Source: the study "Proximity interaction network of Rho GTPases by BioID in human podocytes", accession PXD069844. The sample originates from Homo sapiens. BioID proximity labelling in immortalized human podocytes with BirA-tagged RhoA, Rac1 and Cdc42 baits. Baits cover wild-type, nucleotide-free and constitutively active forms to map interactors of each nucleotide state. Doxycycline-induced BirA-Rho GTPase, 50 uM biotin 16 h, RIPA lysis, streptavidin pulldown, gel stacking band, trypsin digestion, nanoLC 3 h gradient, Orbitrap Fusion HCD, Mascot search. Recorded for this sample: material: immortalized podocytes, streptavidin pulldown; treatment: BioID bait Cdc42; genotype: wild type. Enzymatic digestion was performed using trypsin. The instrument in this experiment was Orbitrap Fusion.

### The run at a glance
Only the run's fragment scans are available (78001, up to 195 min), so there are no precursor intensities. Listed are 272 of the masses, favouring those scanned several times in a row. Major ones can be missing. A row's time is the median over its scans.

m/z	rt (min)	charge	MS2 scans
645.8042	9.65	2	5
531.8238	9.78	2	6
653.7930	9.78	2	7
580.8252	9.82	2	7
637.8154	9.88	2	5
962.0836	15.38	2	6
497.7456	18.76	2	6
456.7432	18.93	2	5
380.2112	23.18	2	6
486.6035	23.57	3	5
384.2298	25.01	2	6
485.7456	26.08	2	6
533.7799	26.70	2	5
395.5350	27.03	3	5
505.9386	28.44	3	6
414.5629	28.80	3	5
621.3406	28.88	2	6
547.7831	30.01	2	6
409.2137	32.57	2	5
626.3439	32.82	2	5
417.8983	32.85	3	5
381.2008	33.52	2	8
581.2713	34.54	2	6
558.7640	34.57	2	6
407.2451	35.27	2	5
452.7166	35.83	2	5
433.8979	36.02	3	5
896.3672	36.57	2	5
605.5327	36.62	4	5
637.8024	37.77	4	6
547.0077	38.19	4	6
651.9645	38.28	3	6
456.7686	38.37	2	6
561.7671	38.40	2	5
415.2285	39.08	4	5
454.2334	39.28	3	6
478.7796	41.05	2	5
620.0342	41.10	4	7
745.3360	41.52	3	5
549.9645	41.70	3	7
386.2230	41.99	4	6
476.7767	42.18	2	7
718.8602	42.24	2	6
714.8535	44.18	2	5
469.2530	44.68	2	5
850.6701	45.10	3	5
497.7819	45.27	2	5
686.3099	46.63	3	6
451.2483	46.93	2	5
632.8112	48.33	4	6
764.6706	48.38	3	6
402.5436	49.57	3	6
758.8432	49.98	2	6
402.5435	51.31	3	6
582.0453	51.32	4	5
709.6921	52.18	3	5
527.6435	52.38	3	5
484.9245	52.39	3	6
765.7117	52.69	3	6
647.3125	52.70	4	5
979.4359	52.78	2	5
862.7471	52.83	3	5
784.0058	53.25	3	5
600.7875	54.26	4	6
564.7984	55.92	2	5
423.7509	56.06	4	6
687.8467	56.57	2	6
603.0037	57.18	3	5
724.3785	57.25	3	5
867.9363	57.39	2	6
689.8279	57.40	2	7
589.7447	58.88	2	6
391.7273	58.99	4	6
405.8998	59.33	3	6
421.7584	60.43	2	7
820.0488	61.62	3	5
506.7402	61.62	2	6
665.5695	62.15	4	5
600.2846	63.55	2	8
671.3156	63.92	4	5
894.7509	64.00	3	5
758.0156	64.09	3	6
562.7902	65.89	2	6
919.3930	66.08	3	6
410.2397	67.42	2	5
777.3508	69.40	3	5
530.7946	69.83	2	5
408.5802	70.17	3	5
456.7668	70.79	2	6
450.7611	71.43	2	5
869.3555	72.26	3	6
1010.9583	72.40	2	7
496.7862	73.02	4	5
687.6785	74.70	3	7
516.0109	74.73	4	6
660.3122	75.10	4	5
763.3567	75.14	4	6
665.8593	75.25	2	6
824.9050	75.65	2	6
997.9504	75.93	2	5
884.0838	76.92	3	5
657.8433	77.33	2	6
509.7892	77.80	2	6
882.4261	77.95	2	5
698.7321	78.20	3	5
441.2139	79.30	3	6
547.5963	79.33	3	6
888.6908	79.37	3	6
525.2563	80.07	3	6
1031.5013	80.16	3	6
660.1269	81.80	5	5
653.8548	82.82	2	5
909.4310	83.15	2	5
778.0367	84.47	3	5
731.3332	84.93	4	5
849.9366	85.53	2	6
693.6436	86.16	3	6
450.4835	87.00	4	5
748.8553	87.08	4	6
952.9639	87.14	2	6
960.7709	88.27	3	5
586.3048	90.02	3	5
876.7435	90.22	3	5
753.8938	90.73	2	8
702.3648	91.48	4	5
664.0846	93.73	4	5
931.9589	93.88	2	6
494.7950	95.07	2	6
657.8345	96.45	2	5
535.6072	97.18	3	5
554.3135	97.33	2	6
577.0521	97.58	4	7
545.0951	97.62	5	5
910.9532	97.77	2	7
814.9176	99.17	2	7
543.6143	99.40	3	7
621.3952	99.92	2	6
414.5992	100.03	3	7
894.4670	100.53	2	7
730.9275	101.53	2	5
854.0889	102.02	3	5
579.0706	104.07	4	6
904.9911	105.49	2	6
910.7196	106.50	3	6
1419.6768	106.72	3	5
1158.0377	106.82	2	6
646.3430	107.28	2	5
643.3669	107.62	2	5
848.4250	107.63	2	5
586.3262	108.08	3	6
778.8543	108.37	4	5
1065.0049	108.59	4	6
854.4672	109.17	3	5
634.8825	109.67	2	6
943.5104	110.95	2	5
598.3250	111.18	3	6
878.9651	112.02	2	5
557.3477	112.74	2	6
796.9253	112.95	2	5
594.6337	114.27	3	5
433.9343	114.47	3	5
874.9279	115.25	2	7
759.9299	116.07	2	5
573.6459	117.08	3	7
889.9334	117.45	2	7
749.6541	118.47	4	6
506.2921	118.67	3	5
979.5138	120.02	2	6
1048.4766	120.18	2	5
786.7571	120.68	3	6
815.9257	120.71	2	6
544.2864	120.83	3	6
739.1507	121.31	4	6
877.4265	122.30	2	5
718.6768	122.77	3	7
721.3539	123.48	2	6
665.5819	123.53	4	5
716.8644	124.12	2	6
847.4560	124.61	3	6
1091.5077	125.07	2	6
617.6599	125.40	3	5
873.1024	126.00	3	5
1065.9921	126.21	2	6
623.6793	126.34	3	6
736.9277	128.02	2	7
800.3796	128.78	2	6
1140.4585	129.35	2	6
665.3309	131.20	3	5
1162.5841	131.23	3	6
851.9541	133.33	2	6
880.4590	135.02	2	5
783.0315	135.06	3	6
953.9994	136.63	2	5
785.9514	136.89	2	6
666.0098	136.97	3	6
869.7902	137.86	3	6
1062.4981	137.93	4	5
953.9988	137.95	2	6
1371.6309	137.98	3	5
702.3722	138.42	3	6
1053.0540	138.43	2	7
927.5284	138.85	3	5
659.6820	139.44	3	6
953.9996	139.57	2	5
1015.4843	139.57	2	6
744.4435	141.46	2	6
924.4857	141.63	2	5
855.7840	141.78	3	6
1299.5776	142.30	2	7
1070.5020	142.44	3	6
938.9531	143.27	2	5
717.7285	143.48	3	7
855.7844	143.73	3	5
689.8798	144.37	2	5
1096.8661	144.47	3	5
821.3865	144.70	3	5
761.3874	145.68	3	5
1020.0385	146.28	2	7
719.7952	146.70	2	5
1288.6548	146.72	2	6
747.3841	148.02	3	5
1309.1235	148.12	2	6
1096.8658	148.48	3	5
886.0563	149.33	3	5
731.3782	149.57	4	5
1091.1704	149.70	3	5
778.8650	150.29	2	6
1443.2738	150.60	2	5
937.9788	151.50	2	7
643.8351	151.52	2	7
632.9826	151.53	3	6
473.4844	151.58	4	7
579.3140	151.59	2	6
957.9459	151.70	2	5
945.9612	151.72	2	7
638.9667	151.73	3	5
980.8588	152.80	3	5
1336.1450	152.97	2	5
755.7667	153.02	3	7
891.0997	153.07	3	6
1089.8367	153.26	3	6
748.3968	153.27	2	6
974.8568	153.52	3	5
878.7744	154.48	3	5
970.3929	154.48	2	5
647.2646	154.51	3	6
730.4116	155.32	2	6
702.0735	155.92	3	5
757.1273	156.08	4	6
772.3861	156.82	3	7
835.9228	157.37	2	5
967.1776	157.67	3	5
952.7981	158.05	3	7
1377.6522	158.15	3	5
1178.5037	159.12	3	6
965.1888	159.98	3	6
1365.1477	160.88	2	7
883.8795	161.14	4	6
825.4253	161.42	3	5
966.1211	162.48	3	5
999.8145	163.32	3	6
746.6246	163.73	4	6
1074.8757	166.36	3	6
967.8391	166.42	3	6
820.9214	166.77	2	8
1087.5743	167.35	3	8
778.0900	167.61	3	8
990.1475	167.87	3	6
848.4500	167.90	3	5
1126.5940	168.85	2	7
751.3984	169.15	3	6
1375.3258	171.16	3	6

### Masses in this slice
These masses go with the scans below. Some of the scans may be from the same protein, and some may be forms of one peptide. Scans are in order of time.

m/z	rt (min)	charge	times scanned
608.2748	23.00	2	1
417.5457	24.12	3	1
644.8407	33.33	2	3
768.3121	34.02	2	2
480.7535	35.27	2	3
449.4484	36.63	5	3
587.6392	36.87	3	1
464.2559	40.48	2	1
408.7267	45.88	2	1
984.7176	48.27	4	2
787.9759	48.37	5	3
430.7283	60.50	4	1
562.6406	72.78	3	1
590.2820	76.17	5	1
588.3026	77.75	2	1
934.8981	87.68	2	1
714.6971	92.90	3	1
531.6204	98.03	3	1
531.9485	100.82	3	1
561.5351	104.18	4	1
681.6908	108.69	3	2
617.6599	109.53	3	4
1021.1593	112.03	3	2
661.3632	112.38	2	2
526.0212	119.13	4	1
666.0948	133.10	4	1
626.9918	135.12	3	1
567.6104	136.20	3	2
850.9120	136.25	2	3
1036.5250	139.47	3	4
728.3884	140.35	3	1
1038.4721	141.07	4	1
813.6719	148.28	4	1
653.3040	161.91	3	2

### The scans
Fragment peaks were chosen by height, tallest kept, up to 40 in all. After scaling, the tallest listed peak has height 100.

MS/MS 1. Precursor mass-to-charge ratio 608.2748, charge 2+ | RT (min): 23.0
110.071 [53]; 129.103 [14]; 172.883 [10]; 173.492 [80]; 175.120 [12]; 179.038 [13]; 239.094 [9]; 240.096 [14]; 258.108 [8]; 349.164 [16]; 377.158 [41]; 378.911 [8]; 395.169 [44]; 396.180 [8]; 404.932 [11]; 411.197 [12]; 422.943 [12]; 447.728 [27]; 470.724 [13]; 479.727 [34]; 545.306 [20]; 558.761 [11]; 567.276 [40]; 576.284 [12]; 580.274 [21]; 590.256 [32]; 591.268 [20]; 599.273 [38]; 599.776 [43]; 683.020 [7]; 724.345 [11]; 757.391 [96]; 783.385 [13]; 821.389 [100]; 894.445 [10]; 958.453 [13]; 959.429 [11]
Proposed sequence: EQHPDM[+15.9949]SVTR
Probability: 0.90
From: Band 4.1-like protein 2 (EPB41L2, O43491)
Peak identities: 110.071 (imm. H); 175.120 (y1); 240.096 (b2-H2O); 258.108 (b2); 377.158 (b3-H2O); 395.169 (b3); 411.197 (y7++); 447.728 (y8-CH4SO++); 470.724 (y8-H2O++); 479.727 (y8++); 545.306 (y5-CH4SO); 576.284 (precursor-CH4SO++); 599.273 (precursor-H2O++); 599.776 (precursor-H2O++ isotope); 724.345 (y6); 757.391 (y7-CH4SO); 821.389 (y7); 894.445 (y8-CH4SO); 958.453 (y8)

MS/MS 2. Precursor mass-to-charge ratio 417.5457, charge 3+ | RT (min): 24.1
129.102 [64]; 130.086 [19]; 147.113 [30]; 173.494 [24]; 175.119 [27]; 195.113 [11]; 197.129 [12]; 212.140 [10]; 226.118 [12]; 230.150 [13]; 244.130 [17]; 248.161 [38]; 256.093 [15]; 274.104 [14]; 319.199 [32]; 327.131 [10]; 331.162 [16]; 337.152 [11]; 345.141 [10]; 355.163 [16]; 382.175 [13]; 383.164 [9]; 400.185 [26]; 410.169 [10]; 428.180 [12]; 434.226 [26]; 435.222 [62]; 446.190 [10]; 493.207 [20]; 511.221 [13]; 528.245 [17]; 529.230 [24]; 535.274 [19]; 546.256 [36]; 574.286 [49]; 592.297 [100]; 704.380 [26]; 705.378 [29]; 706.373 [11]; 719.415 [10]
Proposed sequence: KDSSQLGTDATK
Probability: 0.99
From: Band 4.1-like protein 2 (EPB41L2, O43491)
Peak identities: 129.102 (y1-H2O); 130.086 (y1-NH3); 147.113 (y1); 226.118 (b2-H2O); 230.150 (y2-H2O); 244.130 (b2); 248.161 (y2); 256.093 (int(GTD-H2O)); 274.104 (int(GTD)); 319.199 (y3); 331.162 (b3); 345.141 (int(GTDA)); 400.185 (b4-H2O); 434.226 (y4); 528.245 (b5-H2O); 529.230 (b5-NH3); 535.274 (y5); 546.256 (b5); 574.286 (y6-H2O); 592.297 (y6); 705.378 (y7)

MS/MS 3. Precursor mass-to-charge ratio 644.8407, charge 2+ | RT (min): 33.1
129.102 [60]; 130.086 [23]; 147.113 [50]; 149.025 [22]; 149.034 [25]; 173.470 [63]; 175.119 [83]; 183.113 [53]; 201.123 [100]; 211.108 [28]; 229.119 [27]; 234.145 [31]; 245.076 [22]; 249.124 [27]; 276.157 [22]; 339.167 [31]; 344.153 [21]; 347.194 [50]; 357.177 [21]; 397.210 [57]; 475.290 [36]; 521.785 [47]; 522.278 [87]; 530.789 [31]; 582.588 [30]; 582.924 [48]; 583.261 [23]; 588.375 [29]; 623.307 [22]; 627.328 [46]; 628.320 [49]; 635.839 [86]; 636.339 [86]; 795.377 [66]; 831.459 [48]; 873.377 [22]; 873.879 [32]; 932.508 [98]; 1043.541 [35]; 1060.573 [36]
Proposed sequence: EVQTNELKAEK
Probability: 0.99
From: Band 4.1-like protein 2 (EPB41L2, O43491)
Peak identities: 129.102 (y1-H2O); 130.086 (y1-NH3); 147.113 (y1); 201.123 (a2); 211.108 (b2-H2O); 229.119 (b2); 276.157 (y2); 339.167 (b3-H2O); 347.194 (y3); 357.177 (b3); 475.290 (y4); 521.785 (y9-H2O++); 522.278 (y9-NH3++); 530.789 (y9++); 588.375 (y5); 635.839 (precursor-H2O++); 636.339 (precursor-H2O++ isotope); 831.459 (y7); 932.508 (y8); 1043.541 (y9-NH3); 1060.573 (y9)

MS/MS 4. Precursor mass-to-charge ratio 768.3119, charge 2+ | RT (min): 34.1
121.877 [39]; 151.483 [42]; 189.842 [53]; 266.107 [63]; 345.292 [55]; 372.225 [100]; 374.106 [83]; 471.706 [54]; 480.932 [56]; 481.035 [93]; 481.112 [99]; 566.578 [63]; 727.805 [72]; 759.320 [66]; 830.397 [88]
Proposed sequence: QDM[+15.9949]GEEAEEEPQK
Probability: 0.60
From: Band 4.1-like protein 2 (EPB41L2, O43491), if the peptide is right
Peak identities: 372.225 (y3); 374.106 (b3-NH3); 471.706 (y8-NH3++); 759.320 (precursor-H2O++); 830.397 (y7)

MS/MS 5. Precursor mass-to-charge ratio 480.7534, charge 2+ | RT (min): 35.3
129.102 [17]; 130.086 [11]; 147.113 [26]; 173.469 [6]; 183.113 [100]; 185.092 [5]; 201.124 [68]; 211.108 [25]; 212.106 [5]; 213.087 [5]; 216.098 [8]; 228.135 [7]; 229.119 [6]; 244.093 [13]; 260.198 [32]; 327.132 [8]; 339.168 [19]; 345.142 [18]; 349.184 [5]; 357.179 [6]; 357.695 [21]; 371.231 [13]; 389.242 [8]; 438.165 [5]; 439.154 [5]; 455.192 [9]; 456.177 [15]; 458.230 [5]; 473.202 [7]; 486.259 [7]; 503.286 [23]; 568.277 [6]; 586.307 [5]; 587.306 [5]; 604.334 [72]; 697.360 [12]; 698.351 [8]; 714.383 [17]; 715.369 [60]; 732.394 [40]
Against scan 3, this peptide measures about 328.17 Da lighter. The peaks in common include that scan's b2, b3 and y1. Shifted by that mass: scan 3's y5 to 260.198 (y2 here), y7 to 503.286 (y4 here), y8 to 604.334 (y5 here), y9 to 732.394 (y6 here).
Proposed sequence: EVQTNELK
Probability: 0.99
From: Band 4.1-like protein 2 (EPB41L2, O43491)
Peak identities: 129.102 (y1-H2O); 130.086 (y1-NH3); 147.113 (y1); 201.124 (a2); 211.108 (b2-H2O); 216.098 (int(TN)); 228.135 (int(VQ)); 229.119 (b2); 244.093 (int(NE)); 260.198 (y2); 327.132 (int(TNE-H2O)); 339.168 (b3-H2O); 345.142 (int(TNE)); 357.179 (b3); 357.695 (y6-H2O++); 371.231 (y3-H2O); 389.242 (y3); 458.230 (b4); 473.202 (int(QTNE)); 486.259 (y4-NH3); 503.286 (y4); 587.306 (y5-NH3); 604.334 (y5); 714.383 (y6-H2O); 715.369 (y6-NH3); 732.394 (y6)

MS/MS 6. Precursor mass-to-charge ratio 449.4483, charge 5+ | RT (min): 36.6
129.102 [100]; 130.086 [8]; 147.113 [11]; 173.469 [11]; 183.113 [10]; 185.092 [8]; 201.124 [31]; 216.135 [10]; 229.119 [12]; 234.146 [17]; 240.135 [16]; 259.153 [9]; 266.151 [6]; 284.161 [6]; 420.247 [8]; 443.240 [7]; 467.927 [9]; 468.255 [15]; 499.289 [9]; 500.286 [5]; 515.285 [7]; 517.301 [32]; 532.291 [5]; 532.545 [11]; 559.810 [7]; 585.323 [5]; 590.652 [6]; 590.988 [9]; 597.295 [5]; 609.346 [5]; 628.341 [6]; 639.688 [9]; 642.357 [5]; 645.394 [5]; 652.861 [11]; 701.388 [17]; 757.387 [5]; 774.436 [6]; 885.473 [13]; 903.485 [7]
Proposed sequence: VEVKEEKPSVSKEEKPSVSK
Probability: 0.99
From: Band 4.1-like protein 2 (EPB41L2, O43491)
Peak identities: 129.102 (y1-H2O); 130.086 (y1-NH3); 147.113 (y1); 185.092 (int(PS)); 201.124 (a2); 216.135 (y2-H2O); 229.119 (b2); 234.146 (y2); 259.153 (y5++); 284.161 (b5-H2O++); 420.247 (y4); 443.240 (y8-H2O++); 467.927 (y13+++); 499.289 (y5-H2O); 515.285 (int(KEEK)); 517.301 (y5); 559.810 (y10++); 585.323 (b5); 609.346 (y11++); 645.394 (y6); 652.861 (y12++); 701.388 (y13++); 774.436 (y7); 885.473 (y8-H2O); 903.485 (y8)

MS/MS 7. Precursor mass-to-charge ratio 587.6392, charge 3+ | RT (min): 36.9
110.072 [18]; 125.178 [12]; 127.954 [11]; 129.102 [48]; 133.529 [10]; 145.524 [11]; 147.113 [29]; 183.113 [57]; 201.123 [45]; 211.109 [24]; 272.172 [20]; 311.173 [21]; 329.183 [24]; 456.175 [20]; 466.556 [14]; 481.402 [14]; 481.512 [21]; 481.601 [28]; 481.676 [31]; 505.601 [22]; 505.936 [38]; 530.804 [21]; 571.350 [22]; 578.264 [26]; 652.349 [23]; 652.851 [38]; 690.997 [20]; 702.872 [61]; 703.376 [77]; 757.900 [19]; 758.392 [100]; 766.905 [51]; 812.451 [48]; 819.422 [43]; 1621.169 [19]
Proposed sequence: EVQTNELKAEK[+58.0055]ASQK
Probability: 0.35
From: Band 4.1-like protein 2 (EPB41L2, O43491), if the peptide is right
Peak identities: 129.102 (y1-H2O); 147.113 (y1); 201.123 (a2); 211.109 (b2-H2O); 329.183 (a3); 530.804 (y9++); 652.349 (y11++); 702.872 (y12++); 703.376 (y12++ isotope); 757.900 (y13-H2O++); 758.392 (y13-NH3++); 766.905 (y13++); 819.422 (y7)

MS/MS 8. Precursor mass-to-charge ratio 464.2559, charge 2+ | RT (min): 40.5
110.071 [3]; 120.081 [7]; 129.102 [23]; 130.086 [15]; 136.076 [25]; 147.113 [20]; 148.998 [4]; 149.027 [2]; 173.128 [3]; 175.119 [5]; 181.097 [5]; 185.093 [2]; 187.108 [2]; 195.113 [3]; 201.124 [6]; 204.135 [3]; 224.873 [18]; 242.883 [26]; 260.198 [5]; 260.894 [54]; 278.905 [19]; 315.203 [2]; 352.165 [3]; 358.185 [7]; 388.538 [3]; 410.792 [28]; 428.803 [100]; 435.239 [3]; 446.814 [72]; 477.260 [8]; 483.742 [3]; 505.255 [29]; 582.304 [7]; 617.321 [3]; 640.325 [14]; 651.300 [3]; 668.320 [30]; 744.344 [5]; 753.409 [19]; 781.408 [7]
Proposed sequence: RSNFYIK
Probability: 0.95
From: Band 4.1-like protein 2 (EPB41L2, O43491) (or a close relative)
Peak identities: 120.081 (imm. F); 129.102 (y1-H2O); 130.086 (y1-NH3); 136.076 (imm. Y); 147.113 (y1); 260.198 (y2); 358.185 (b3); 477.260 (a4); 505.255 (b4); 640.325 (a5); 651.300 (b5-NH3); 668.320 (b5); 753.409 (a6); 781.408 (b6)

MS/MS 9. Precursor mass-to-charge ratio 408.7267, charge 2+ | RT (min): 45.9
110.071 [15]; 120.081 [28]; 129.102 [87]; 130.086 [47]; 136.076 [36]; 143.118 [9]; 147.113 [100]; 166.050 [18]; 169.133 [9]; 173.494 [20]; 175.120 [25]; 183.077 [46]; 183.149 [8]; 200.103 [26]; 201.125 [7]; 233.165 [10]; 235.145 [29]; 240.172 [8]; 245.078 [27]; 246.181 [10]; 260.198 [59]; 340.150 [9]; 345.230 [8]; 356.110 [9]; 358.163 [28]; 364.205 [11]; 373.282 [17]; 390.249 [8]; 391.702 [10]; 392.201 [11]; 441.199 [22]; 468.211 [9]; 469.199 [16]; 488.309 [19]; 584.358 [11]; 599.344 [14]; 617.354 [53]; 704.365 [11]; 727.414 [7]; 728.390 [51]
Proposed sequence: AQEDILK
Probability: 0.99
From: Band 4.1-like protein 2 (EPB41L2, O43491)
Peak identities: 129.102 (y1-H2O); 130.086 (y1-NH3); 147.113 (y1); 183.077 (b2-NH3); 200.103 (b2); 245.078 (int(ED)); 260.198 (y2); 340.150 (int(EDI-H2O)); 358.163 (int(EDI)); 364.205 (y6-H2O++); 373.282 (y3); 488.309 (y4); 599.344 (y5-H2O); 617.354 (y5); 728.390 (y6-NH3)

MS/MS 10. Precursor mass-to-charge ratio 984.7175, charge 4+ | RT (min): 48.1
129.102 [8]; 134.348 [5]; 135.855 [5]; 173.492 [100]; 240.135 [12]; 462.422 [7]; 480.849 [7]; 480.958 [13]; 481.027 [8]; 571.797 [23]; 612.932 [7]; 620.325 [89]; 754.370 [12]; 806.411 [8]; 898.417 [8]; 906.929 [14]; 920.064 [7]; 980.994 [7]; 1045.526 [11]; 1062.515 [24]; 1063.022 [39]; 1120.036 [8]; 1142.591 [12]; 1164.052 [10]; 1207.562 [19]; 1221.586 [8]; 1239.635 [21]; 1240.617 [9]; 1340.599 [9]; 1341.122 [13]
Proposed sequence: EKPKEVAENQQNQSSDPEEEKGSQPPPAAESQSSLR
Probability: 0.60
From: Band 4.1-like protein 2 (EPB41L2, O43491), if the peptide is right
Peak identities: 240.135 (b2-H2O); 571.797 (y11++); 620.325 (y12++); 806.411 (y7); 898.417 (b16-NH3++); 906.929 (b16++); 1045.526 (y10); 1062.515 (y20++); 1063.022 (y20++ isotope); 1120.036 (y21++); 1142.591 (y11); 1239.635 (y12); 1340.599 (b24-NH3++)

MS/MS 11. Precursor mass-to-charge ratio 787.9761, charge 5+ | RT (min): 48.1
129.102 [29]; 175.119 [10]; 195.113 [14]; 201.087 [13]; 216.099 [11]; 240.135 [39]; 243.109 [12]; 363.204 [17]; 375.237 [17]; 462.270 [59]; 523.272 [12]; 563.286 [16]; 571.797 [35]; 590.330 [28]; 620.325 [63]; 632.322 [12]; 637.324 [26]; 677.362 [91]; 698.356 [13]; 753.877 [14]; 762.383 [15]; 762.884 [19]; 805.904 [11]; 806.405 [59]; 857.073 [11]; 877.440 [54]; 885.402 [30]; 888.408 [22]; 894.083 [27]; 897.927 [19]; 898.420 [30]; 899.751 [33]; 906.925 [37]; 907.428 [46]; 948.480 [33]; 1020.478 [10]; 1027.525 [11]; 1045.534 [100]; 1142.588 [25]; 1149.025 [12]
Proposed sequence: EKPKEVAENQQNQSSDPEEEKGSQPPPAAESQSSLR
Probability: 0.90
From: Band 4.1-like protein 2 (EPB41L2, O43491)
Peak identities: 175.119 (y1); 195.113 (int(PP)); 201.087 (int(AE)); 216.099 (int(QS)); 240.135 (b2-H2O); 243.109 (int(NQ)); 363.204 (int(PPPA)); 375.237 (y3); 462.270 (y4); 523.272 (y10++); 563.286 (y11-NH3++); 571.797 (y11++); 590.330 (y5); 620.325 (y12++); 632.322 (b11-H2O++); 677.362 (y6); 698.356 (b12++); 762.383 (b13++); 762.884 (b13++ isotope); 805.904 (b14++); 806.405 (y7); 857.073 (b23+++); 877.440 (y8); 897.927 (b16-H2O++); 898.420 (b16-NH3++); 899.751 (b24+++); 906.925 (b16++); 907.428 (b16++ isotope); 948.480 (y9); 1020.478 (b28+++); 1027.525 (y10-H2O); 1045.534 (y10); 1142.588 (y11); 1149.025 (b20++)

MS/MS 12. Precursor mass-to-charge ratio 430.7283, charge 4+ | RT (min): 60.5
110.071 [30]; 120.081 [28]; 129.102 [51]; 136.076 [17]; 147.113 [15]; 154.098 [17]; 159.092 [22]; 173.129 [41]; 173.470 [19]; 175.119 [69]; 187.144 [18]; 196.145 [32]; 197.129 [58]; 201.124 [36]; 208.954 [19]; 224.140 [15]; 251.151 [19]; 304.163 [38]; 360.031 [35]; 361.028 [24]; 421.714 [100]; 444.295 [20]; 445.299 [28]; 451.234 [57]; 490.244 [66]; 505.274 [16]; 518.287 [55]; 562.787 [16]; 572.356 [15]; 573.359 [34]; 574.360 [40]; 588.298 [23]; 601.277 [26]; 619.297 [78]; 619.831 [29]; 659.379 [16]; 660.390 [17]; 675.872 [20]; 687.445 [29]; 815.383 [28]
Proposed sequence: QAST[-18.0106]LIDRPAPHFER
Probability: 0.45
Other possibilities: QAS[-18.0106]TLIDRPAPHFER - 0.40
Positional isomers that this scan does not fully resolve.
From: Band 4.1-like protein 2 (EPB41L2, O43491)
Peak identities for the first candidate: 110.071 (imm. H); 120.081 (imm. F); 175.119 (y1); 304.163 (y2); 451.234 (y3); 505.274 (y8++); 518.287 (b10++); 562.787 (y9++); 588.298 (y4); 675.872 (y11++)

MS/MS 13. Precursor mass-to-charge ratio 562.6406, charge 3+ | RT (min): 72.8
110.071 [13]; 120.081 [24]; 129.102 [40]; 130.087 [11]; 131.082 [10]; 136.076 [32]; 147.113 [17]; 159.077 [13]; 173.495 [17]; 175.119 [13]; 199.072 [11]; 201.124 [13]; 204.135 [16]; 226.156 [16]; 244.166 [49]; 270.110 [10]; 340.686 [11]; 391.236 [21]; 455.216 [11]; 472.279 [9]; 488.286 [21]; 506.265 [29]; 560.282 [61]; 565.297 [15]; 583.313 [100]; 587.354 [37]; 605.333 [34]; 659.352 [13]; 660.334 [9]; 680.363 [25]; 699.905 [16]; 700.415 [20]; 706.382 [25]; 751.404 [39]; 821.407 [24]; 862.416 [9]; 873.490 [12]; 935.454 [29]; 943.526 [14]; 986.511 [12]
Proposed sequence: ASEVEVKNEIVANVGK
Probability: 0.90
From: Leucine-rich repeat flightless-interacting protein 1 (LRRFIP1, Q32MZ4)
Peak identities: 129.102 (y1-H2O); 130.087 (y1-NH3); 131.082 (a2); 147.113 (y1); 159.077 (b2); 204.135 (y2); 270.110 (b3-H2O); 488.286 (y5); 587.354 (y6); 699.905 (y13++); 943.526 (y9)
Another precursor seems to contribute: KPIEDPANDTVDFPK/3 at m/z 562.62, with 226.156 (b2); 244.166 (y2); 391.236 (y3); 506.265 (y4); 583.313 (b5); 605.333 (y5); 680.363 (b6); 706.382 (y6); 751.404 (b7); 821.407 (y7); 935.454 (y8)

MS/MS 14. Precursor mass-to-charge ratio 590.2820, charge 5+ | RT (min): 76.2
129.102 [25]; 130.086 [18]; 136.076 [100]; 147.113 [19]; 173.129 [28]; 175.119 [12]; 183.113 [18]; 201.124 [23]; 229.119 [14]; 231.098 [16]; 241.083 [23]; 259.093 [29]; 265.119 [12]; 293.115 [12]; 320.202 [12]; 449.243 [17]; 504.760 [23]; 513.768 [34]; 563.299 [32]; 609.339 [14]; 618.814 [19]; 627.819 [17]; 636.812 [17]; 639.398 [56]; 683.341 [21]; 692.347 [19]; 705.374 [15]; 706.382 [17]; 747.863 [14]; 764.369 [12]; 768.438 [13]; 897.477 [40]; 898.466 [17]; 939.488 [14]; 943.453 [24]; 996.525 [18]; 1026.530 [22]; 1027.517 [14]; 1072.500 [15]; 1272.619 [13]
Proposed sequence: VTEGTIREEQEYEEEVEEEPRPAAK
Probability: 0.90
From: Band 4.1-like protein 2 (EPB41L2, O43491)
Peak identities: 129.102 (y1-H2O); 130.086 (y1-NH3); 136.076 (imm. Y); 147.113 (y1); 173.129 (a2); 183.113 (b2-H2O); 201.124 (b2); 229.119 (int(EV)); 231.098 (int(TE)); 241.083 (int(EE-H2O)); 259.093 (int(EE)); 265.119 (int(EY-CO)); 293.115 (int(EY)); 320.202 (y6++); 449.243 (y8++); 504.760 (y9-H2O++); 513.768 (y9++); 563.299 (y10++); 618.814 (y11-H2O++); 627.819 (y11++); 636.812 (b11++); 639.398 (y6); 683.341 (y12-H2O++); 692.347 (y12++); 747.863 (y13-H2O++); 768.438 (y7); 897.477 (y8); 1026.530 (y9); 1272.619 (b11)

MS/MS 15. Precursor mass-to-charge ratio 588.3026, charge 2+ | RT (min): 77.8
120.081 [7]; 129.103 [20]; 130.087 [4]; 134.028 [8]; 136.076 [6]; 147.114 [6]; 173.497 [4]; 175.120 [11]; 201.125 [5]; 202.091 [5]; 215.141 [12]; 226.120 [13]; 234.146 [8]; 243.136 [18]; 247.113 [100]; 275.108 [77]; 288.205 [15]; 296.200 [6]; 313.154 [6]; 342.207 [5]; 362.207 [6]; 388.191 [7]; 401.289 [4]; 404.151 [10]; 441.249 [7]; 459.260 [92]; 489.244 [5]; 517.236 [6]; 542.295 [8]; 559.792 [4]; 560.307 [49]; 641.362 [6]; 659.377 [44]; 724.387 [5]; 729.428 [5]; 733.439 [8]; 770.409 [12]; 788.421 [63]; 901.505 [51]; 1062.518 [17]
Proposed sequence: LC[+58.0055]IEVTPQSK
Probability: 0.99
From: ATP-binding cassette sub-family E member 1 (ABCE1, P61221)
Peak identities: 129.103 (y1-H2O); 130.087 (y1-NH3); 147.114 (y1); 201.125 (int(VT)); 215.141 (int(IE-CO)); 226.120 (int(PQ)); 234.146 (y2); 243.136 (int(IE)); 247.113 (a2); 275.108 (b2); 313.154 (int(PQS)); 342.207 (int(IEV)); 362.207 (y3); 388.191 (b3); 404.151 (int(C[+58.0055]IE)); 441.249 (y4-H2O); 459.260 (y4); 489.244 (a4); 517.236 (b4); 542.295 (y5-H2O); 560.307 (y5); 641.362 (y6-H2O); 659.377 (y6); 770.409 (y7-H2O); 788.421 (y7); 901.505 (y8); 1062.518 (y9)

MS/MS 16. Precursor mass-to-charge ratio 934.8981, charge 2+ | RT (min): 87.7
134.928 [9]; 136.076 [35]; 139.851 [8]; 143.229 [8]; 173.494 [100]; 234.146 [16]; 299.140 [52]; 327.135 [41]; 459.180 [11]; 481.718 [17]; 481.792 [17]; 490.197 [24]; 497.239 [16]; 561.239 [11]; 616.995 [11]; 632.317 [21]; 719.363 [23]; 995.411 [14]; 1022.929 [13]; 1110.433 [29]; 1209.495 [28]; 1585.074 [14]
Proposed sequence: YYYAVVDC[+58.0055]DSPETASK
Probability: 0.99
From: ESF1 homolog (ESF1, Q9H501)
Peak identities: 136.076 (imm. Y); 234.146 (y2); 299.140 (a2); 327.135 (b2); 490.197 (b3); 497.239 (int(YYAV)); 561.239 (b4); 632.317 (y6); 719.363 (y7); 995.411 (y9); 1110.433 (y10); 1209.495 (y11)

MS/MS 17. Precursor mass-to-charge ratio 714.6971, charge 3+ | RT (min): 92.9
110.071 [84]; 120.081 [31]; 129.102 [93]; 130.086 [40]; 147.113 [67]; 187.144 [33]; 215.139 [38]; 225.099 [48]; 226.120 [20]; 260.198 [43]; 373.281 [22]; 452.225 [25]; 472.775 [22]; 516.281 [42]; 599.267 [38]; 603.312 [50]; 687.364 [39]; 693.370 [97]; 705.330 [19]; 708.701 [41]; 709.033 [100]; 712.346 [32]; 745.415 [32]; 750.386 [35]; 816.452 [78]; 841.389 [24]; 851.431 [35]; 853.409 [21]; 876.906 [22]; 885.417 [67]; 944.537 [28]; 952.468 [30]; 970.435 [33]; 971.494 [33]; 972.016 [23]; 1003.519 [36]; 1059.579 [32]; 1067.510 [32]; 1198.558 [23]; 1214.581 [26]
Against scan 9, this peptide measures about 1325.63 Da heavier. The peaks in common include scan 9's y1, y2 and y3.
Proposed sequence: HSNLM[+15.9949]LEELDKAQEDILK
Probability: 0.99
From: Band 4.1-like protein 2 (EPB41L2, O43491)
Peak identities: 110.071 (imm. H); 129.102 (y1-H2O); 130.086 (y1-NH3); 147.113 (y1); 187.144 (y3++); 225.099 (b2); 260.198 (y2); 373.281 (y3); 452.225 (b4); 472.775 (y8++); 599.267 (b5); 693.370 (precursor-CH4SO+++); 708.701 (precursor-H2O+++); 709.033 (precursor-NH3+++); 712.346 (b6); 745.415 (y6); 816.452 (y7); 841.389 (b7); 876.906 (b15-NH3++); 885.417 (b15++); 944.537 (y8); 970.435 (b8); 1059.579 (y9); 1198.558 (b10)
Another precursor seems to contribute: LTFDTTFSPNTGK/2 at m/z 714.85, with 215.139 (b2); 516.281 (y5); 603.312 (y6); 750.386 (y7); 851.431 (y8); 1067.510 (y10)

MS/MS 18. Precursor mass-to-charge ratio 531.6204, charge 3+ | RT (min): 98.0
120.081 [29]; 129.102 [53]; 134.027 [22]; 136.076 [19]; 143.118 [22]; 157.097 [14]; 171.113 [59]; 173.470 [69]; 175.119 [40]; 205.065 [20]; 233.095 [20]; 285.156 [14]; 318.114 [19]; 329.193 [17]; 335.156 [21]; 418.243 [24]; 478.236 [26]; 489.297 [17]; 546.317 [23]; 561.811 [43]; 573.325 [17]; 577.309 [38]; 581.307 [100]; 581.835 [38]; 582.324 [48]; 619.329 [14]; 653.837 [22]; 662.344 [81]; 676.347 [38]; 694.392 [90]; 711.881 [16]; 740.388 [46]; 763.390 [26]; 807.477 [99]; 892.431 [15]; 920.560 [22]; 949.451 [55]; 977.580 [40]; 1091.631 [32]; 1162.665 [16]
Proposed sequence: LGVC[+58.0055]ANGLLIYKDR
Probability: 0.99
From: Band 4.1-like protein 2 (EPB41L2, O43491)
Peak identities: 129.102 (int(GV-CO)); 136.076 (imm. Y); 143.118 (a2); 157.097 (int(GV)); 171.113 (b2); 175.119 (y1); 285.156 (int(NGL)); 318.114 (int(GVC[+58.0055])); 418.243 (y3); 489.297 (y8++); 546.317 (y9++); 573.325 (y10-NH3++); 581.307 (y4); 581.835 (y10++); 662.344 (y11++); 694.392 (y5); 711.881 (y12++); 740.388 (y13++); 807.477 (y6); 920.560 (y7); 977.580 (y8); 1091.631 (y9); 1162.665 (y10)
Another precursor seems to contribute: LGEWVGLC[+58.0055]K/2 at m/z 531.77, with 478.236 (y4); 763.390 (y6); 892.431 (y7); 949.451 (y8)

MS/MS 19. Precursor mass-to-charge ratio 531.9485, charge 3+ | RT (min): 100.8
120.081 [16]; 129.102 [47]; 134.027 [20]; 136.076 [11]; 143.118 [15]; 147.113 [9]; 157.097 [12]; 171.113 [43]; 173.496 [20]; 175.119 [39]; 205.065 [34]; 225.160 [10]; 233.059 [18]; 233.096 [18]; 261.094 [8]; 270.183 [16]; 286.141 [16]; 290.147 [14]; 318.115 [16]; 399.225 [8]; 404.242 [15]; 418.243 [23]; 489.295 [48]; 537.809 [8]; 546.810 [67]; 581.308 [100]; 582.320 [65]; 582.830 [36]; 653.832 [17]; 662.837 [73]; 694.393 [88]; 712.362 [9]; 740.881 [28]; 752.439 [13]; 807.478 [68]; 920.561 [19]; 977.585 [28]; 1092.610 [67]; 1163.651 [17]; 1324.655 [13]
Relative to scan 18, this peptide measures about 0.98 Da heavier. The peaks in common include that scan's y1, y3, y4, y5, y6, y7, y8 and y8++. Shifted by that mass, divided by the ion's charge: that scan's y9 to 1092.610, y9++ to 546.810, y10 to 1163.651, y11++ to 662.837, y12++ to 712.362.
Proposed sequence: LGVC[+58.0055]AN[+0.9840]GLLIYKDR
Probability: 0.99
From: Band 4.1-like protein 2 (EPB41L2, O43491)
Peak identities: 129.102 (int(GV-CO)); 136.076 (imm. Y); 143.118 (a2); 157.097 (int(GV)); 171.113 (b2); 175.119 (y1); 205.065 (int(C[+58.0055]A-CO)); 233.059 (int(C[+58.0055]A)); 233.096 (int(VC[+58.0055]-CO)); 261.094 (int(VC[+58.0055])); 270.183 (b3); 286.141 (int(N[+0.9840]GL)); 290.147 (y2); 318.115 (int(GVC[+58.0055])); 399.225 (int(N[+0.9840]GLL)); 404.242 (y6++); 418.243 (y3); 489.295 (y8++); 537.809 (y9-H2O++); 546.810 (y9++); 581.308 (y4); 653.832 (y11-H2O++); 662.837 (y11++); 694.393 (y5); 712.362 (y12++); 740.881 (y13++); 807.478 (y6); 920.561 (y7); 977.585 (y8); 1092.610 (y9); 1163.651 (y10); 1324.655 (y11)

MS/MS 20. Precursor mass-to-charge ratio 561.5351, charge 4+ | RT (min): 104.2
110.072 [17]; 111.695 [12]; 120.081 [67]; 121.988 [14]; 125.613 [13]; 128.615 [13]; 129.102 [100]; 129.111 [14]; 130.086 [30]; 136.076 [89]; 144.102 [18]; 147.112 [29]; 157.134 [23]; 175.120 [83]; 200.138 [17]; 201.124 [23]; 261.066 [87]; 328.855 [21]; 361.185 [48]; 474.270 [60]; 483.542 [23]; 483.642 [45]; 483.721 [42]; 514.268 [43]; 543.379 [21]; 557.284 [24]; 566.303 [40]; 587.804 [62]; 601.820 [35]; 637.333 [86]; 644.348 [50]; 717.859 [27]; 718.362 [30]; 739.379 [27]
Proposed sequence: KTAFVVEHDFIM[+15.9949]ATYLADR
Probability: 0.90
From: ATP-binding cassette sub-family E member 1 (ABCE1, P61221)
Peak identities: 110.072 (imm. H); 120.081 (imm. F); 136.076 (imm. Y); 175.120 (y1); 361.185 (y3); 474.270 (y4); 514.268 (b9++); 557.284 (precursor-NH3++++); 587.804 (b10++); 637.333 (y5); 644.348 (b11++); 717.859 (b12++); 718.362 (b12++ isotope)

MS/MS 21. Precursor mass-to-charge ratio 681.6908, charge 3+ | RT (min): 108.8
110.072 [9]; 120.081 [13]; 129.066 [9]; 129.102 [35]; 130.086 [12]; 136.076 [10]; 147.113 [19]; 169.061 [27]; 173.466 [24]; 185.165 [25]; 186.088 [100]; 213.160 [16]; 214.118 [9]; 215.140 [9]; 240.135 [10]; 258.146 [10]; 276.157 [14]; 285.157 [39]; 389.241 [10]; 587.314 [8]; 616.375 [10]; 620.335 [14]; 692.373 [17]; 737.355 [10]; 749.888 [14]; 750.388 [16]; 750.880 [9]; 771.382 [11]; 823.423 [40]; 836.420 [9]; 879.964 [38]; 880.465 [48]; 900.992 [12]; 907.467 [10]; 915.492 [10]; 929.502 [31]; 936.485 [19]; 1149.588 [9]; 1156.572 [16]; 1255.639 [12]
Proposed sequence: GQVLFDKVC[+58.0055]EHLNLLEK
Probability: 0.99
From: Band 4.1-like protein 2 (EPB41L2, O43491) (or a close relative)
Peak identities: 110.072 (imm. H); 120.081 (imm. F); 129.102 (y1-H2O); 130.086 (y1-NH3); 147.113 (y1); 169.061 (b2-NH3); 185.165 (int(VL-CO)); 186.088 (b2); 213.160 (int(VL)); 258.146 (y2-H2O); 276.157 (y2); 285.157 (b3); 389.241 (y3); 616.375 (y5); 692.373 (y11++); 749.888 (y12++); 750.388 (y12++ isotope); 771.382 (b13++); 823.423 (y13++); 879.964 (y14++); 880.465 (y14++ isotope); 929.502 (y15++); 1156.572 (y9); 1255.639 (y10)

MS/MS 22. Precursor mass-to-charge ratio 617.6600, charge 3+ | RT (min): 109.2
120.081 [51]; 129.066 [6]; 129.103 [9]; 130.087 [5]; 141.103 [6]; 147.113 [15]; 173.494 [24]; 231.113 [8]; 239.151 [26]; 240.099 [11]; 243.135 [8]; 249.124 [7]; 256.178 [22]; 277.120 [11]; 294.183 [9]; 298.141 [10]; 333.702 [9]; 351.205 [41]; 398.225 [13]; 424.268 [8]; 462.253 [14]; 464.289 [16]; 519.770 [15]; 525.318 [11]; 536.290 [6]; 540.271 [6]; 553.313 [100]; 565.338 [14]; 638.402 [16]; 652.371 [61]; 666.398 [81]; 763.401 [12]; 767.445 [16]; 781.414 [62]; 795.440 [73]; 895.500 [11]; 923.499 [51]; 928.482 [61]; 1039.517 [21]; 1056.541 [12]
Proposed sequence: VRPAELEQFESTIGFK
Probability: 0.99
From: Band 4.1-like protein 2 (EPB41L2, O43491)
Peak identities: 120.081 (b2-NH3++); 129.103 (y1-H2O); 130.087 (y1-NH3); 147.113 (y1); 239.151 (b2-NH3); 243.135 (int(EL)); 249.124 (int(FE-CO)); 256.178 (b2); 277.120 (int(FE)); 294.183 (y2); 298.141 (int(PAE)); 333.702 (b6++); 351.205 (y3); 398.225 (b7++); 424.268 (b4); 462.253 (b8++); 464.289 (y4); 519.770 (y9-H2O++); 525.318 (a5); 536.290 (b5-NH3); 540.271 (int(PAELE)); 553.313 (b5); 565.338 (y5); 638.402 (a6); 652.371 (y6); 666.398 (b6); 763.401 (y7-H2O); 767.445 (a7); 781.414 (y7); 795.440 (b7); 895.500 (a8); 923.499 (b8); 928.482 (y8); 1039.517 (y9-NH3); 1056.541 (y9)

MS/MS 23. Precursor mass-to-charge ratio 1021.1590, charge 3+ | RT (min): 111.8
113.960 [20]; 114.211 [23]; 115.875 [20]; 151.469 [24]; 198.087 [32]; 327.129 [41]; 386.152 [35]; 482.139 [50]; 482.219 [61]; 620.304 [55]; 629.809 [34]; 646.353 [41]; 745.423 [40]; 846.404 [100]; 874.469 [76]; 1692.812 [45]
Proposed sequence: EAEKENLVEQSIPSNAC[+58.0055]SSLEVEAAISR
Probability: 0.60
From: Targeting protein for Xklp2 (TPX2, Q9ULW0), if the peptide is right
Peak identities: 620.304 (b11-H2O++); 646.353 (y6); 745.423 (y7); 846.404 (y16++); 874.469 (y8)

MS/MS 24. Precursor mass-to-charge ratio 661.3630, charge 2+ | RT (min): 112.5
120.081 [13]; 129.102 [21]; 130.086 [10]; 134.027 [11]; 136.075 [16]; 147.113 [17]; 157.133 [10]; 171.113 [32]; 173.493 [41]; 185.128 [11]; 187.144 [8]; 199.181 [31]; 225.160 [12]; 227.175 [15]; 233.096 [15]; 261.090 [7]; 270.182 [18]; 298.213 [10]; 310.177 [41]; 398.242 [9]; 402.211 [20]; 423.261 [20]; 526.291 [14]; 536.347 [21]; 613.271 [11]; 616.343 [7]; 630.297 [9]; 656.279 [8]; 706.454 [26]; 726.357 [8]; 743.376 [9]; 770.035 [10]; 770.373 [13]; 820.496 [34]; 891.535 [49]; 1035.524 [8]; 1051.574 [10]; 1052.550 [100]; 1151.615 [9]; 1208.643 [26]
Against scan 18, the neutral mass is about 271.13 Da lighter. Shared peaks include scan 18's b2. Moved by the same mass: scan 18's y3 to 147.113 (y1 here), y4 to 310.177 (y2 here), y5 to 423.261 (y3 here), y6 to 536.347 (y4 here), y8 to 706.454 (y6 here).
Proposed sequence: LGVC[+58.0055]ANGLLIYK
Probability: 0.99
From: Band 4.1-like protein 2 (EPB41L2, O43491)
Peak identities: 129.102 (y1-H2O); 130.086 (y1-NH3); 136.075 (imm. Y); 147.113 (y1); 171.113 (b2); 199.181 (int(LL-CO)); 227.175 (int(LL)); 233.096 (int(VC[+58.0055]-CO)); 261.090 (int(VC[+58.0055])); 270.182 (b3); 310.177 (y2); 398.242 (int(NGLL)); 423.261 (y3); 536.347 (y4); 656.279 (b7-NH3); 706.454 (y6); 820.496 (y7); 891.535 (y8); 1035.524 (y9-NH3); 1052.550 (y9); 1151.615 (y10); 1208.643 (y11)

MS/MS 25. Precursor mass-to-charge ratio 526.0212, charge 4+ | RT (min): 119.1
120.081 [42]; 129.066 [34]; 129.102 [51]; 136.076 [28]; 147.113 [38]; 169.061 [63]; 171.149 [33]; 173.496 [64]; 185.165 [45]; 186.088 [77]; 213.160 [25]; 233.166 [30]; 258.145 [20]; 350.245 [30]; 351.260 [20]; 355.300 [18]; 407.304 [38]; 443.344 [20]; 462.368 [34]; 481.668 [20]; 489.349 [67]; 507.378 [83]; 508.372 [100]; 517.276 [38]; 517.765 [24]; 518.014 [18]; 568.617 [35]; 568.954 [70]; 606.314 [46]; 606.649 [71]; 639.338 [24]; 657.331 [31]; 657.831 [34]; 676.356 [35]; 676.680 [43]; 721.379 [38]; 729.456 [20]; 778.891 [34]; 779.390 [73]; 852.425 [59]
Proposed sequence: GQVLFDK[+58.0055]VC[+58.0055]EHLNLLEK
Probability: 0.25
From: Band 4.1-like protein 2 (EPB41L2, O43491) (or a close relative), if the peptide is right
Peak identities: 120.081 (imm. F); 129.102 (y1-H2O); 147.113 (y1); 169.061 (b2-NH3); 186.088 (b2); 258.145 (y2-H2O); 568.617 (y13+++); 568.954 (y13+++ isotope); 606.314 (y14+++); 606.649 (y14+++ isotope); 639.338 (y15+++); 721.379 (y11++); 729.456 (y6); 778.891 (y12++); 852.425 (y13++)

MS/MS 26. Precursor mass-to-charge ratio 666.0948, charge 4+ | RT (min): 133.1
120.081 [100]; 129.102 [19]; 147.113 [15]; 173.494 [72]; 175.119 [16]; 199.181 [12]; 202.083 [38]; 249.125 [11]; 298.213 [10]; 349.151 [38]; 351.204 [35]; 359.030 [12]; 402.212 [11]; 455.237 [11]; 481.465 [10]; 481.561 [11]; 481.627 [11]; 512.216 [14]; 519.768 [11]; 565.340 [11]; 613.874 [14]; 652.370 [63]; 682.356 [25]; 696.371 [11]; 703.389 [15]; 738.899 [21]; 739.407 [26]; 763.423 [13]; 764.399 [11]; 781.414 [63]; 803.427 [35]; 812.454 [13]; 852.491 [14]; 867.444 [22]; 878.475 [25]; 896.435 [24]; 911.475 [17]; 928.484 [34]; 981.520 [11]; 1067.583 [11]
Compared with scan 22, this peptide measures about 810.39 Da heavier. Recurring here: that scan's y1, y3, y5, y6, y7 and y8. Moved by the same mass, divided by the ion's charge: that scan's b6++ to 738.899 (b12++ here), b7++ to 803.427 (b13++ here), b8++ to 867.444 (b14++ here).
Proposed sequence: SNFYIK[+58.0055]VRPAELEQFESTIGFK
Probability: 0.65
From: Band 4.1-like protein 2 (EPB41L2, O43491), if the peptide is right
Peak identities: 120.081 (imm. F); 129.102 (y1-H2O); 147.113 (y1); 202.083 (b2); 349.151 (b3); 351.204 (y3); 455.237 (b11+++); 512.216 (b4); 519.768 (y9-H2O++); 565.340 (y5); 652.370 (y6); 682.356 (b11++); 738.899 (b12++); 739.407 (b12++ isotope); 781.414 (y7); 803.427 (b13++); 867.444 (b14++); 928.484 (y8)

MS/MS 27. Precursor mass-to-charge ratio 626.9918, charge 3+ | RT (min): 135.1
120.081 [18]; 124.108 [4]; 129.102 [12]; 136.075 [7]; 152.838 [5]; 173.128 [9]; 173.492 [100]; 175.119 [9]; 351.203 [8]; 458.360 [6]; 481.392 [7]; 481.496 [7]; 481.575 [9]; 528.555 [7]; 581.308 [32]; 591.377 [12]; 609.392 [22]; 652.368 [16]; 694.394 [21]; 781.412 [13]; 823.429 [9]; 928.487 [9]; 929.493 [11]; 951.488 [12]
Proposed sequence: [+27.9949]-VRPAELEQFESTIGFK
Probability: 0.30
From: Band 4.1-like protein 2 (EPB41L2, O43491), if the peptide is right
Peak identities: 120.081 (imm. F); 129.102 (y1-H2O); 351.203 (y3); 581.308 (b5); 652.368 (y6); 694.394 (b6); 781.412 (y7); 823.429 (b7); 928.487 (y8); 951.488 (b8)

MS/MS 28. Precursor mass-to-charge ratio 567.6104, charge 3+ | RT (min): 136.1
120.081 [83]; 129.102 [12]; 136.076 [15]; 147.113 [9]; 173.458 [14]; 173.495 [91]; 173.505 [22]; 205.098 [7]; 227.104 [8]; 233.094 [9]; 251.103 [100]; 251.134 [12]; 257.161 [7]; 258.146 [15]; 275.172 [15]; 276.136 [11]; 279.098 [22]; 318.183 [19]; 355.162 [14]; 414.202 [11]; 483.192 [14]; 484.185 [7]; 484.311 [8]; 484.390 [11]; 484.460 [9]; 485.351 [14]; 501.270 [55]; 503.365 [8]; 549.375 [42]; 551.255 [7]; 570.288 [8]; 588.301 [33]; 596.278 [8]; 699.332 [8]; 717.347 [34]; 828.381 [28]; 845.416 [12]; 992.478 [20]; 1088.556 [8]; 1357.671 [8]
Proposed sequence: DYFGLLFQESPEQK
Probability: 0.99
From: Band 4.1-like protein 2 (EPB41L2, O43491)
Peak identities: 120.081 (imm. F); 129.102 (y1-H2O); 136.076 (imm. Y); 147.113 (y1); 205.098 (int(FG)); 227.104 (int(PE)); 251.103 (a2); 251.134 (y4++); 257.161 (y2-H2O); 258.146 (y2-NH3); 275.172 (y2); 276.136 (int(FQ)); 279.098 (b2); 318.183 (int(FGL)); 355.162 (int(PEQ)); 414.202 (y7-H2O++); 483.192 (b4); 501.270 (y4); 570.288 (y5-H2O); 588.301 (y5); 596.278 (b5); 699.332 (y6-H2O); 717.347 (y6); 828.381 (y7-NH3); 845.416 (y7); 992.478 (y8)

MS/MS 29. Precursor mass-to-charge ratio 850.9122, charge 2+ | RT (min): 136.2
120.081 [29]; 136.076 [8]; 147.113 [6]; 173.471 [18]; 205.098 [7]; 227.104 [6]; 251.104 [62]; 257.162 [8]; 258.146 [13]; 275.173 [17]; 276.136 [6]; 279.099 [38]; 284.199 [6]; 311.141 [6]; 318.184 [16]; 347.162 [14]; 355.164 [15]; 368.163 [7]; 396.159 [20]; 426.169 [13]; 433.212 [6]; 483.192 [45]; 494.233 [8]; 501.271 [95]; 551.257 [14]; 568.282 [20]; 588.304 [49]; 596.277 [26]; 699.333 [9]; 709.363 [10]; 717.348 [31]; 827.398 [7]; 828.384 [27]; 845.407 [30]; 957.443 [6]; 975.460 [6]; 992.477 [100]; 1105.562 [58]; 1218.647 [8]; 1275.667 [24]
The same neutral mass as scan 28, at another charge and at about the same time. Shared peaks include that scan's b5, y1, y2, y4, y5, y6, y7 and y8.
Proposed sequence: DYFGLLFQESPEQK
Probability: 0.99
From: Band 4.1-like protein 2 (EPB41L2, O43491)
Peak identities: 120.081 (imm. F); 136.076 (imm. Y); 147.113 (y1); 205.098 (int(FG)); 227.104 (int(PE)); 251.104 (a2); 257.162 (y2-H2O); 258.146 (y2-NH3); 275.173 (y2); 276.136 (int(FQ)); 279.099 (b2); 284.199 (int(GLL)); 311.141 (int(YF)); 318.184 (int(FGL)); 355.164 (int(PEQ)); 368.163 (int(YFG)); 426.169 (b3); 483.192 (b4); 501.271 (y4); 568.282 (a5); 588.304 (y5); 596.277 (b5); 699.333 (y6-H2O); 709.363 (b6); 717.348 (y6); 827.398 (y7-H2O); 828.384 (y7-NH3); 845.407 (y7); 992.477 (y8); 1105.562 (y9); 1218.647 (y10); 1275.667 (y11)

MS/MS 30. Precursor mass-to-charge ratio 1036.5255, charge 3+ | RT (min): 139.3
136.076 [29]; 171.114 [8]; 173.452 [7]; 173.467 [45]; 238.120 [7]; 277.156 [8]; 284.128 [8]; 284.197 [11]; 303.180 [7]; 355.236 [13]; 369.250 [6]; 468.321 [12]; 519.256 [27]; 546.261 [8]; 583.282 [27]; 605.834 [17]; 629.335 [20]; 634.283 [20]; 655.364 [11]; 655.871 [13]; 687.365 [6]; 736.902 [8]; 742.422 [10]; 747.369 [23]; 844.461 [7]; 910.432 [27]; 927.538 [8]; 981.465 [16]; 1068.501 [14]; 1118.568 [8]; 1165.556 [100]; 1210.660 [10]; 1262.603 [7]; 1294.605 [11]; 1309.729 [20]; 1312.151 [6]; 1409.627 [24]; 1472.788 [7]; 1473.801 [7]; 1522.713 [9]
Proposed sequence: VALALC[+58.0055]LGKPADVYLIDEPSAYLDSEQR
Probability: 0.99
From: ATP-binding cassette sub-family E member 1 (ABCE1, P61221)
Peak identities: 136.076 (imm. Y); 171.114 (b2); 277.156 (int(YL)); 284.128 (int(PAD)); 284.197 (b3); 303.180 (y2); 355.236 (b4); 369.250 (int(ALAL)); 468.321 (b5); 519.256 (y4); 546.261 (int(PADVY)); 583.282 (y10++); 605.834 (b12++); 629.335 (b6); 634.283 (y5); 655.364 (b13++); 655.871 (b13++ isotope); 736.902 (b14++); 742.422 (b7); 747.369 (y6); 910.432 (y7); 927.538 (b9); 981.465 (y8); 1068.501 (y9); 1165.556 (y10); 1210.660 (b12); 1294.605 (y11); 1309.729 (b13); 1409.627 (y12); 1472.788 (b14); 1473.801 (b14 isotope); 1522.713 (y13)

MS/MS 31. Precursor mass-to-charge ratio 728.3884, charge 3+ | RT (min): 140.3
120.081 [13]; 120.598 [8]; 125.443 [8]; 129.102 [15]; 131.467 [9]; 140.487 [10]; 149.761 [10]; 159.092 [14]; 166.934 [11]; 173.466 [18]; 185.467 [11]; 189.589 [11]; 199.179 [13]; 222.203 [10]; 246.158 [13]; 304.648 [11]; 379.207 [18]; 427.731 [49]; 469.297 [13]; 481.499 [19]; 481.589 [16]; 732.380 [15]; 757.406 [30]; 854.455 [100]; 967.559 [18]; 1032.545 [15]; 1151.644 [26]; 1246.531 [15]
Proposed sequence: TALLNYENLPSLPPVWEAR
Probability: 0.60
From: Fibroblast growth factor receptor substrate 2 (FRS2, Q8WU20), if the peptide is right
Peak identities: 159.092 (imm. W); 246.158 (y2); 379.207 (y6++); 427.731 (y7++); 757.406 (y6); 854.455 (y7); 967.559 (y8); 1032.545 (b9); 1151.644 (y10)

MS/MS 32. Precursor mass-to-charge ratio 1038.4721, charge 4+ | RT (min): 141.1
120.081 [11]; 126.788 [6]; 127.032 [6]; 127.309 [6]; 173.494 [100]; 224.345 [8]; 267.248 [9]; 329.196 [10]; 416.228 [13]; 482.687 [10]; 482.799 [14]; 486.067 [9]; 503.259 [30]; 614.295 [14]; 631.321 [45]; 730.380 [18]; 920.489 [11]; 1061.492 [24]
Proposed sequence: LDGKLDQEGDDVQTAAEEVLADGDTLDFEDDTVQSSGPR
Probability: 0.60
From: Leucine-rich repeat flightless-interacting protein 1 (LRRFIP1, Q32MZ4), if the peptide is right
Peak identities: 120.081 (imm. F); 329.196 (y3); 416.228 (y4); 503.259 (y5); 614.295 (y6-NH3); 631.321 (y6); 1061.492 (y10)

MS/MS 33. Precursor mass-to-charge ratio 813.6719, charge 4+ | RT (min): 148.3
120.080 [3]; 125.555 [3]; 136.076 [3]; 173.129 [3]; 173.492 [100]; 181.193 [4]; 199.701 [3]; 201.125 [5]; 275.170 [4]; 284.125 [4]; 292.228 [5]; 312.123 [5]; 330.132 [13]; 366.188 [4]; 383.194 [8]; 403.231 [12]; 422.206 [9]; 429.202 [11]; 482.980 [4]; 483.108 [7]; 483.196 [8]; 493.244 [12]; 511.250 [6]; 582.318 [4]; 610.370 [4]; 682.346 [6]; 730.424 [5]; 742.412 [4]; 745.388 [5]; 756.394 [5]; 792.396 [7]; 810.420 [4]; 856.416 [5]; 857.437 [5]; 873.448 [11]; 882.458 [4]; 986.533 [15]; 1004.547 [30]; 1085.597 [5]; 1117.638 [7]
Proposed sequence: EEAVPEASPVTQAGASVITVETVIQENVGAQK
Probability: 0.90
From: Band 4.1-like protein 2 (EPB41L2, O43491)
Peak identities: 275.170 (y2); 312.123 (b3-H2O); 330.132 (b3); 403.231 (y4); 429.202 (b4); 745.388 (y7); 856.416 (y8-NH3); 873.448 (y8); 986.533 (y9); 1085.597 (y10)

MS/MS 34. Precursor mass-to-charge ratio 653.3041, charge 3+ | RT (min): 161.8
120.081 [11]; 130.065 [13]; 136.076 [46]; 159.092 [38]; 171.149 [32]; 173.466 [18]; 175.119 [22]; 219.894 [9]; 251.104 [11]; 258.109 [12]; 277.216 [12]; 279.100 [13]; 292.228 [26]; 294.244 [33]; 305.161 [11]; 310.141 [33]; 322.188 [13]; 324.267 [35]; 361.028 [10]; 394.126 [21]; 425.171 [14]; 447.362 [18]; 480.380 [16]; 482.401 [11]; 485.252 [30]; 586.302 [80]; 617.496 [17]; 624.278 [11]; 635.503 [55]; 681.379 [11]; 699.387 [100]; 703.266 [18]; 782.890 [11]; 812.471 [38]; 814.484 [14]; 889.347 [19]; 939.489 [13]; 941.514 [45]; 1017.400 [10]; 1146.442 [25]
Proposed sequence: YDDPPDWQEILTYFR
Probability: 0.99
From: ATP-binding cassette sub-family E member 1 (ABCE1, P61221)
Peak identities: 120.081 (imm. F); 136.076 (imm. Y); 159.092 (imm. W); 175.119 (y1); 251.104 (a2); 258.109 (int(QE)); 279.100 (b2); 305.161 (y2-NH3); 310.141 (int(DPP)); 322.188 (y2); 394.126 (b3); 425.171 (int(DDPP)); 485.252 (y3); 586.302 (y4); 624.278 (int(PPDWQ)); 681.379 (y5-H2O); 699.387 (y5); 703.266 (b6); 782.890 (y12++); 812.471 (y6); 889.347 (b7); 941.514 (y7); 1017.400 (b8); 1146.442 (b9)

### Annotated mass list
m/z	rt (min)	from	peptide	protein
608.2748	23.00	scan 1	EQHPDM[+15.9949]SVTR	EPB41L2
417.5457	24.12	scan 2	KDSSQLGTDATK	EPB41L2
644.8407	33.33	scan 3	EVQTNELKAEK	EPB41L2
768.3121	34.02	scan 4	QDM[+15.9949]GEEAEEEPQK (uncertain)	EPB41L2, if the peptide is right
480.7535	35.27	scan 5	EVQTNELK	EPB41L2
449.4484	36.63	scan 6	VEVKEEKPSVSKEEKPSVSK	EPB41L2
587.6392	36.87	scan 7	EVQTNELKAEK[+58.0055]ASQK (only a guess)	EPB41L2, if the peptide is right
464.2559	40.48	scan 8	RSNFYIK	EPB41L2 (or a close relative)
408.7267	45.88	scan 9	AQEDILK	EPB41L2
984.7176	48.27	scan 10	EKPKEVAENQQNQSSDPEEEKGSQPPPAAESQSSLR (uncertain)	EPB41L2, if the peptide is right
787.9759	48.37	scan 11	EKPKEVAENQQNQSSDPEEEKGSQPPPAAESQSSLR	EPB41L2
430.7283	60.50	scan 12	QAST[-18.0106]LIDRPAPHFER (site uncertain)	EPB41L2
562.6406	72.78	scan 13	ASEVEVKNEIVANVGK	LRRFIP1
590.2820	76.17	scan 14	VTEGTIREEQEYEEEVEEEPRPAAK	EPB41L2
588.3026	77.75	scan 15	LC[+58.0055]IEVTPQSK	ABCE1
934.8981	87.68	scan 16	YYYAVVDC[+58.0055]DSPETASK	ESF1
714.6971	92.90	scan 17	HSNLM[+15.9949]LEELDKAQEDILK	EPB41L2
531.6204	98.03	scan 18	LGVC[+58.0055]ANGLLIYKDR	EPB41L2
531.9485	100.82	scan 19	LGVC[+58.0055]AN[+0.9840]GLLIYKDR	EPB41L2
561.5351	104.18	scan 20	KTAFVVEHDFIM[+15.9949]ATYLADR	ABCE1
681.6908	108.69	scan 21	GQVLFDKVC[+58.0055]EHLNLLEK	EPB41L2 (or a close relative)
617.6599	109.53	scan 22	VRPAELEQFESTIGFK	EPB41L2
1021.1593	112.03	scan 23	EAEKENLVEQSIPSNAC[+58.0055]SSLEVEAAISR (uncertain)	TPX2, if the peptide is right
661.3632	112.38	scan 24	LGVC[+58.0055]ANGLLIYK	EPB41L2
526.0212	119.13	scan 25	GQVLFDK[+58.0055]VC[+58.0055]EHLNLLEK (only a guess)	EPB41L2 (or a close relative), if the peptide is right
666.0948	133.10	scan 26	SNFYIK[+58.0055]VRPAELEQFESTIGFK (uncertain)	EPB41L2, if the peptide is right
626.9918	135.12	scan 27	[+27.9949]-VRPAELEQFESTIGFK (only a guess)	EPB41L2, if the peptide is right
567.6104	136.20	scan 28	DYFGLLFQESPEQK	EPB41L2
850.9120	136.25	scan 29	DYFGLLFQESPEQK	EPB41L2
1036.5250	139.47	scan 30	VALALC[+58.0055]LGKPADVYLIDEPSAYLDSEQR	ABCE1
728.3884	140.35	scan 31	TALLNYENLPSLPPVWEAR (uncertain)	FRS2, if the peptide is right
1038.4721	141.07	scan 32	LDGKLDQEGDDVQTAAEEVLADGDTLDFEDDTVQSSGPR (uncertain)	LRRFIP1, if the peptide is right
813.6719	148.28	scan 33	EEAVPEASPVTQAGASVITVETVIQENVGAQK	EPB41L2
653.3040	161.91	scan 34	YDDPPDWQEILTYFR	ABCE1

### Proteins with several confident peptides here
- Scans 1, 2, 3, 5, 6, 8, 9, 11, 12, 14, 17, 18, 19, 21, 22, 24, 28, 29 and 33: 17 peptides of Band 4.1-like protein 2 (EPB41L2, O43491). These scans cover residues 13-60, 141-160, 196-206, 240-270, 421-434, 452-474, 527-541, 626-643, 762-786, 791-822 and 981-990 of its 1005 residues. 2 of the peptides could also come from a close relative. Scans 4, 7, 10, 25, 26 and 27 may belong here too.
- Scans 15, 20, 30 and 34: 4 peptides of ATP-binding cassette sub-family E member 1 (ABCE1, P61221). These scans cover residues 37-46, 134-148, 470-497 and 513-531 of its 599 residues.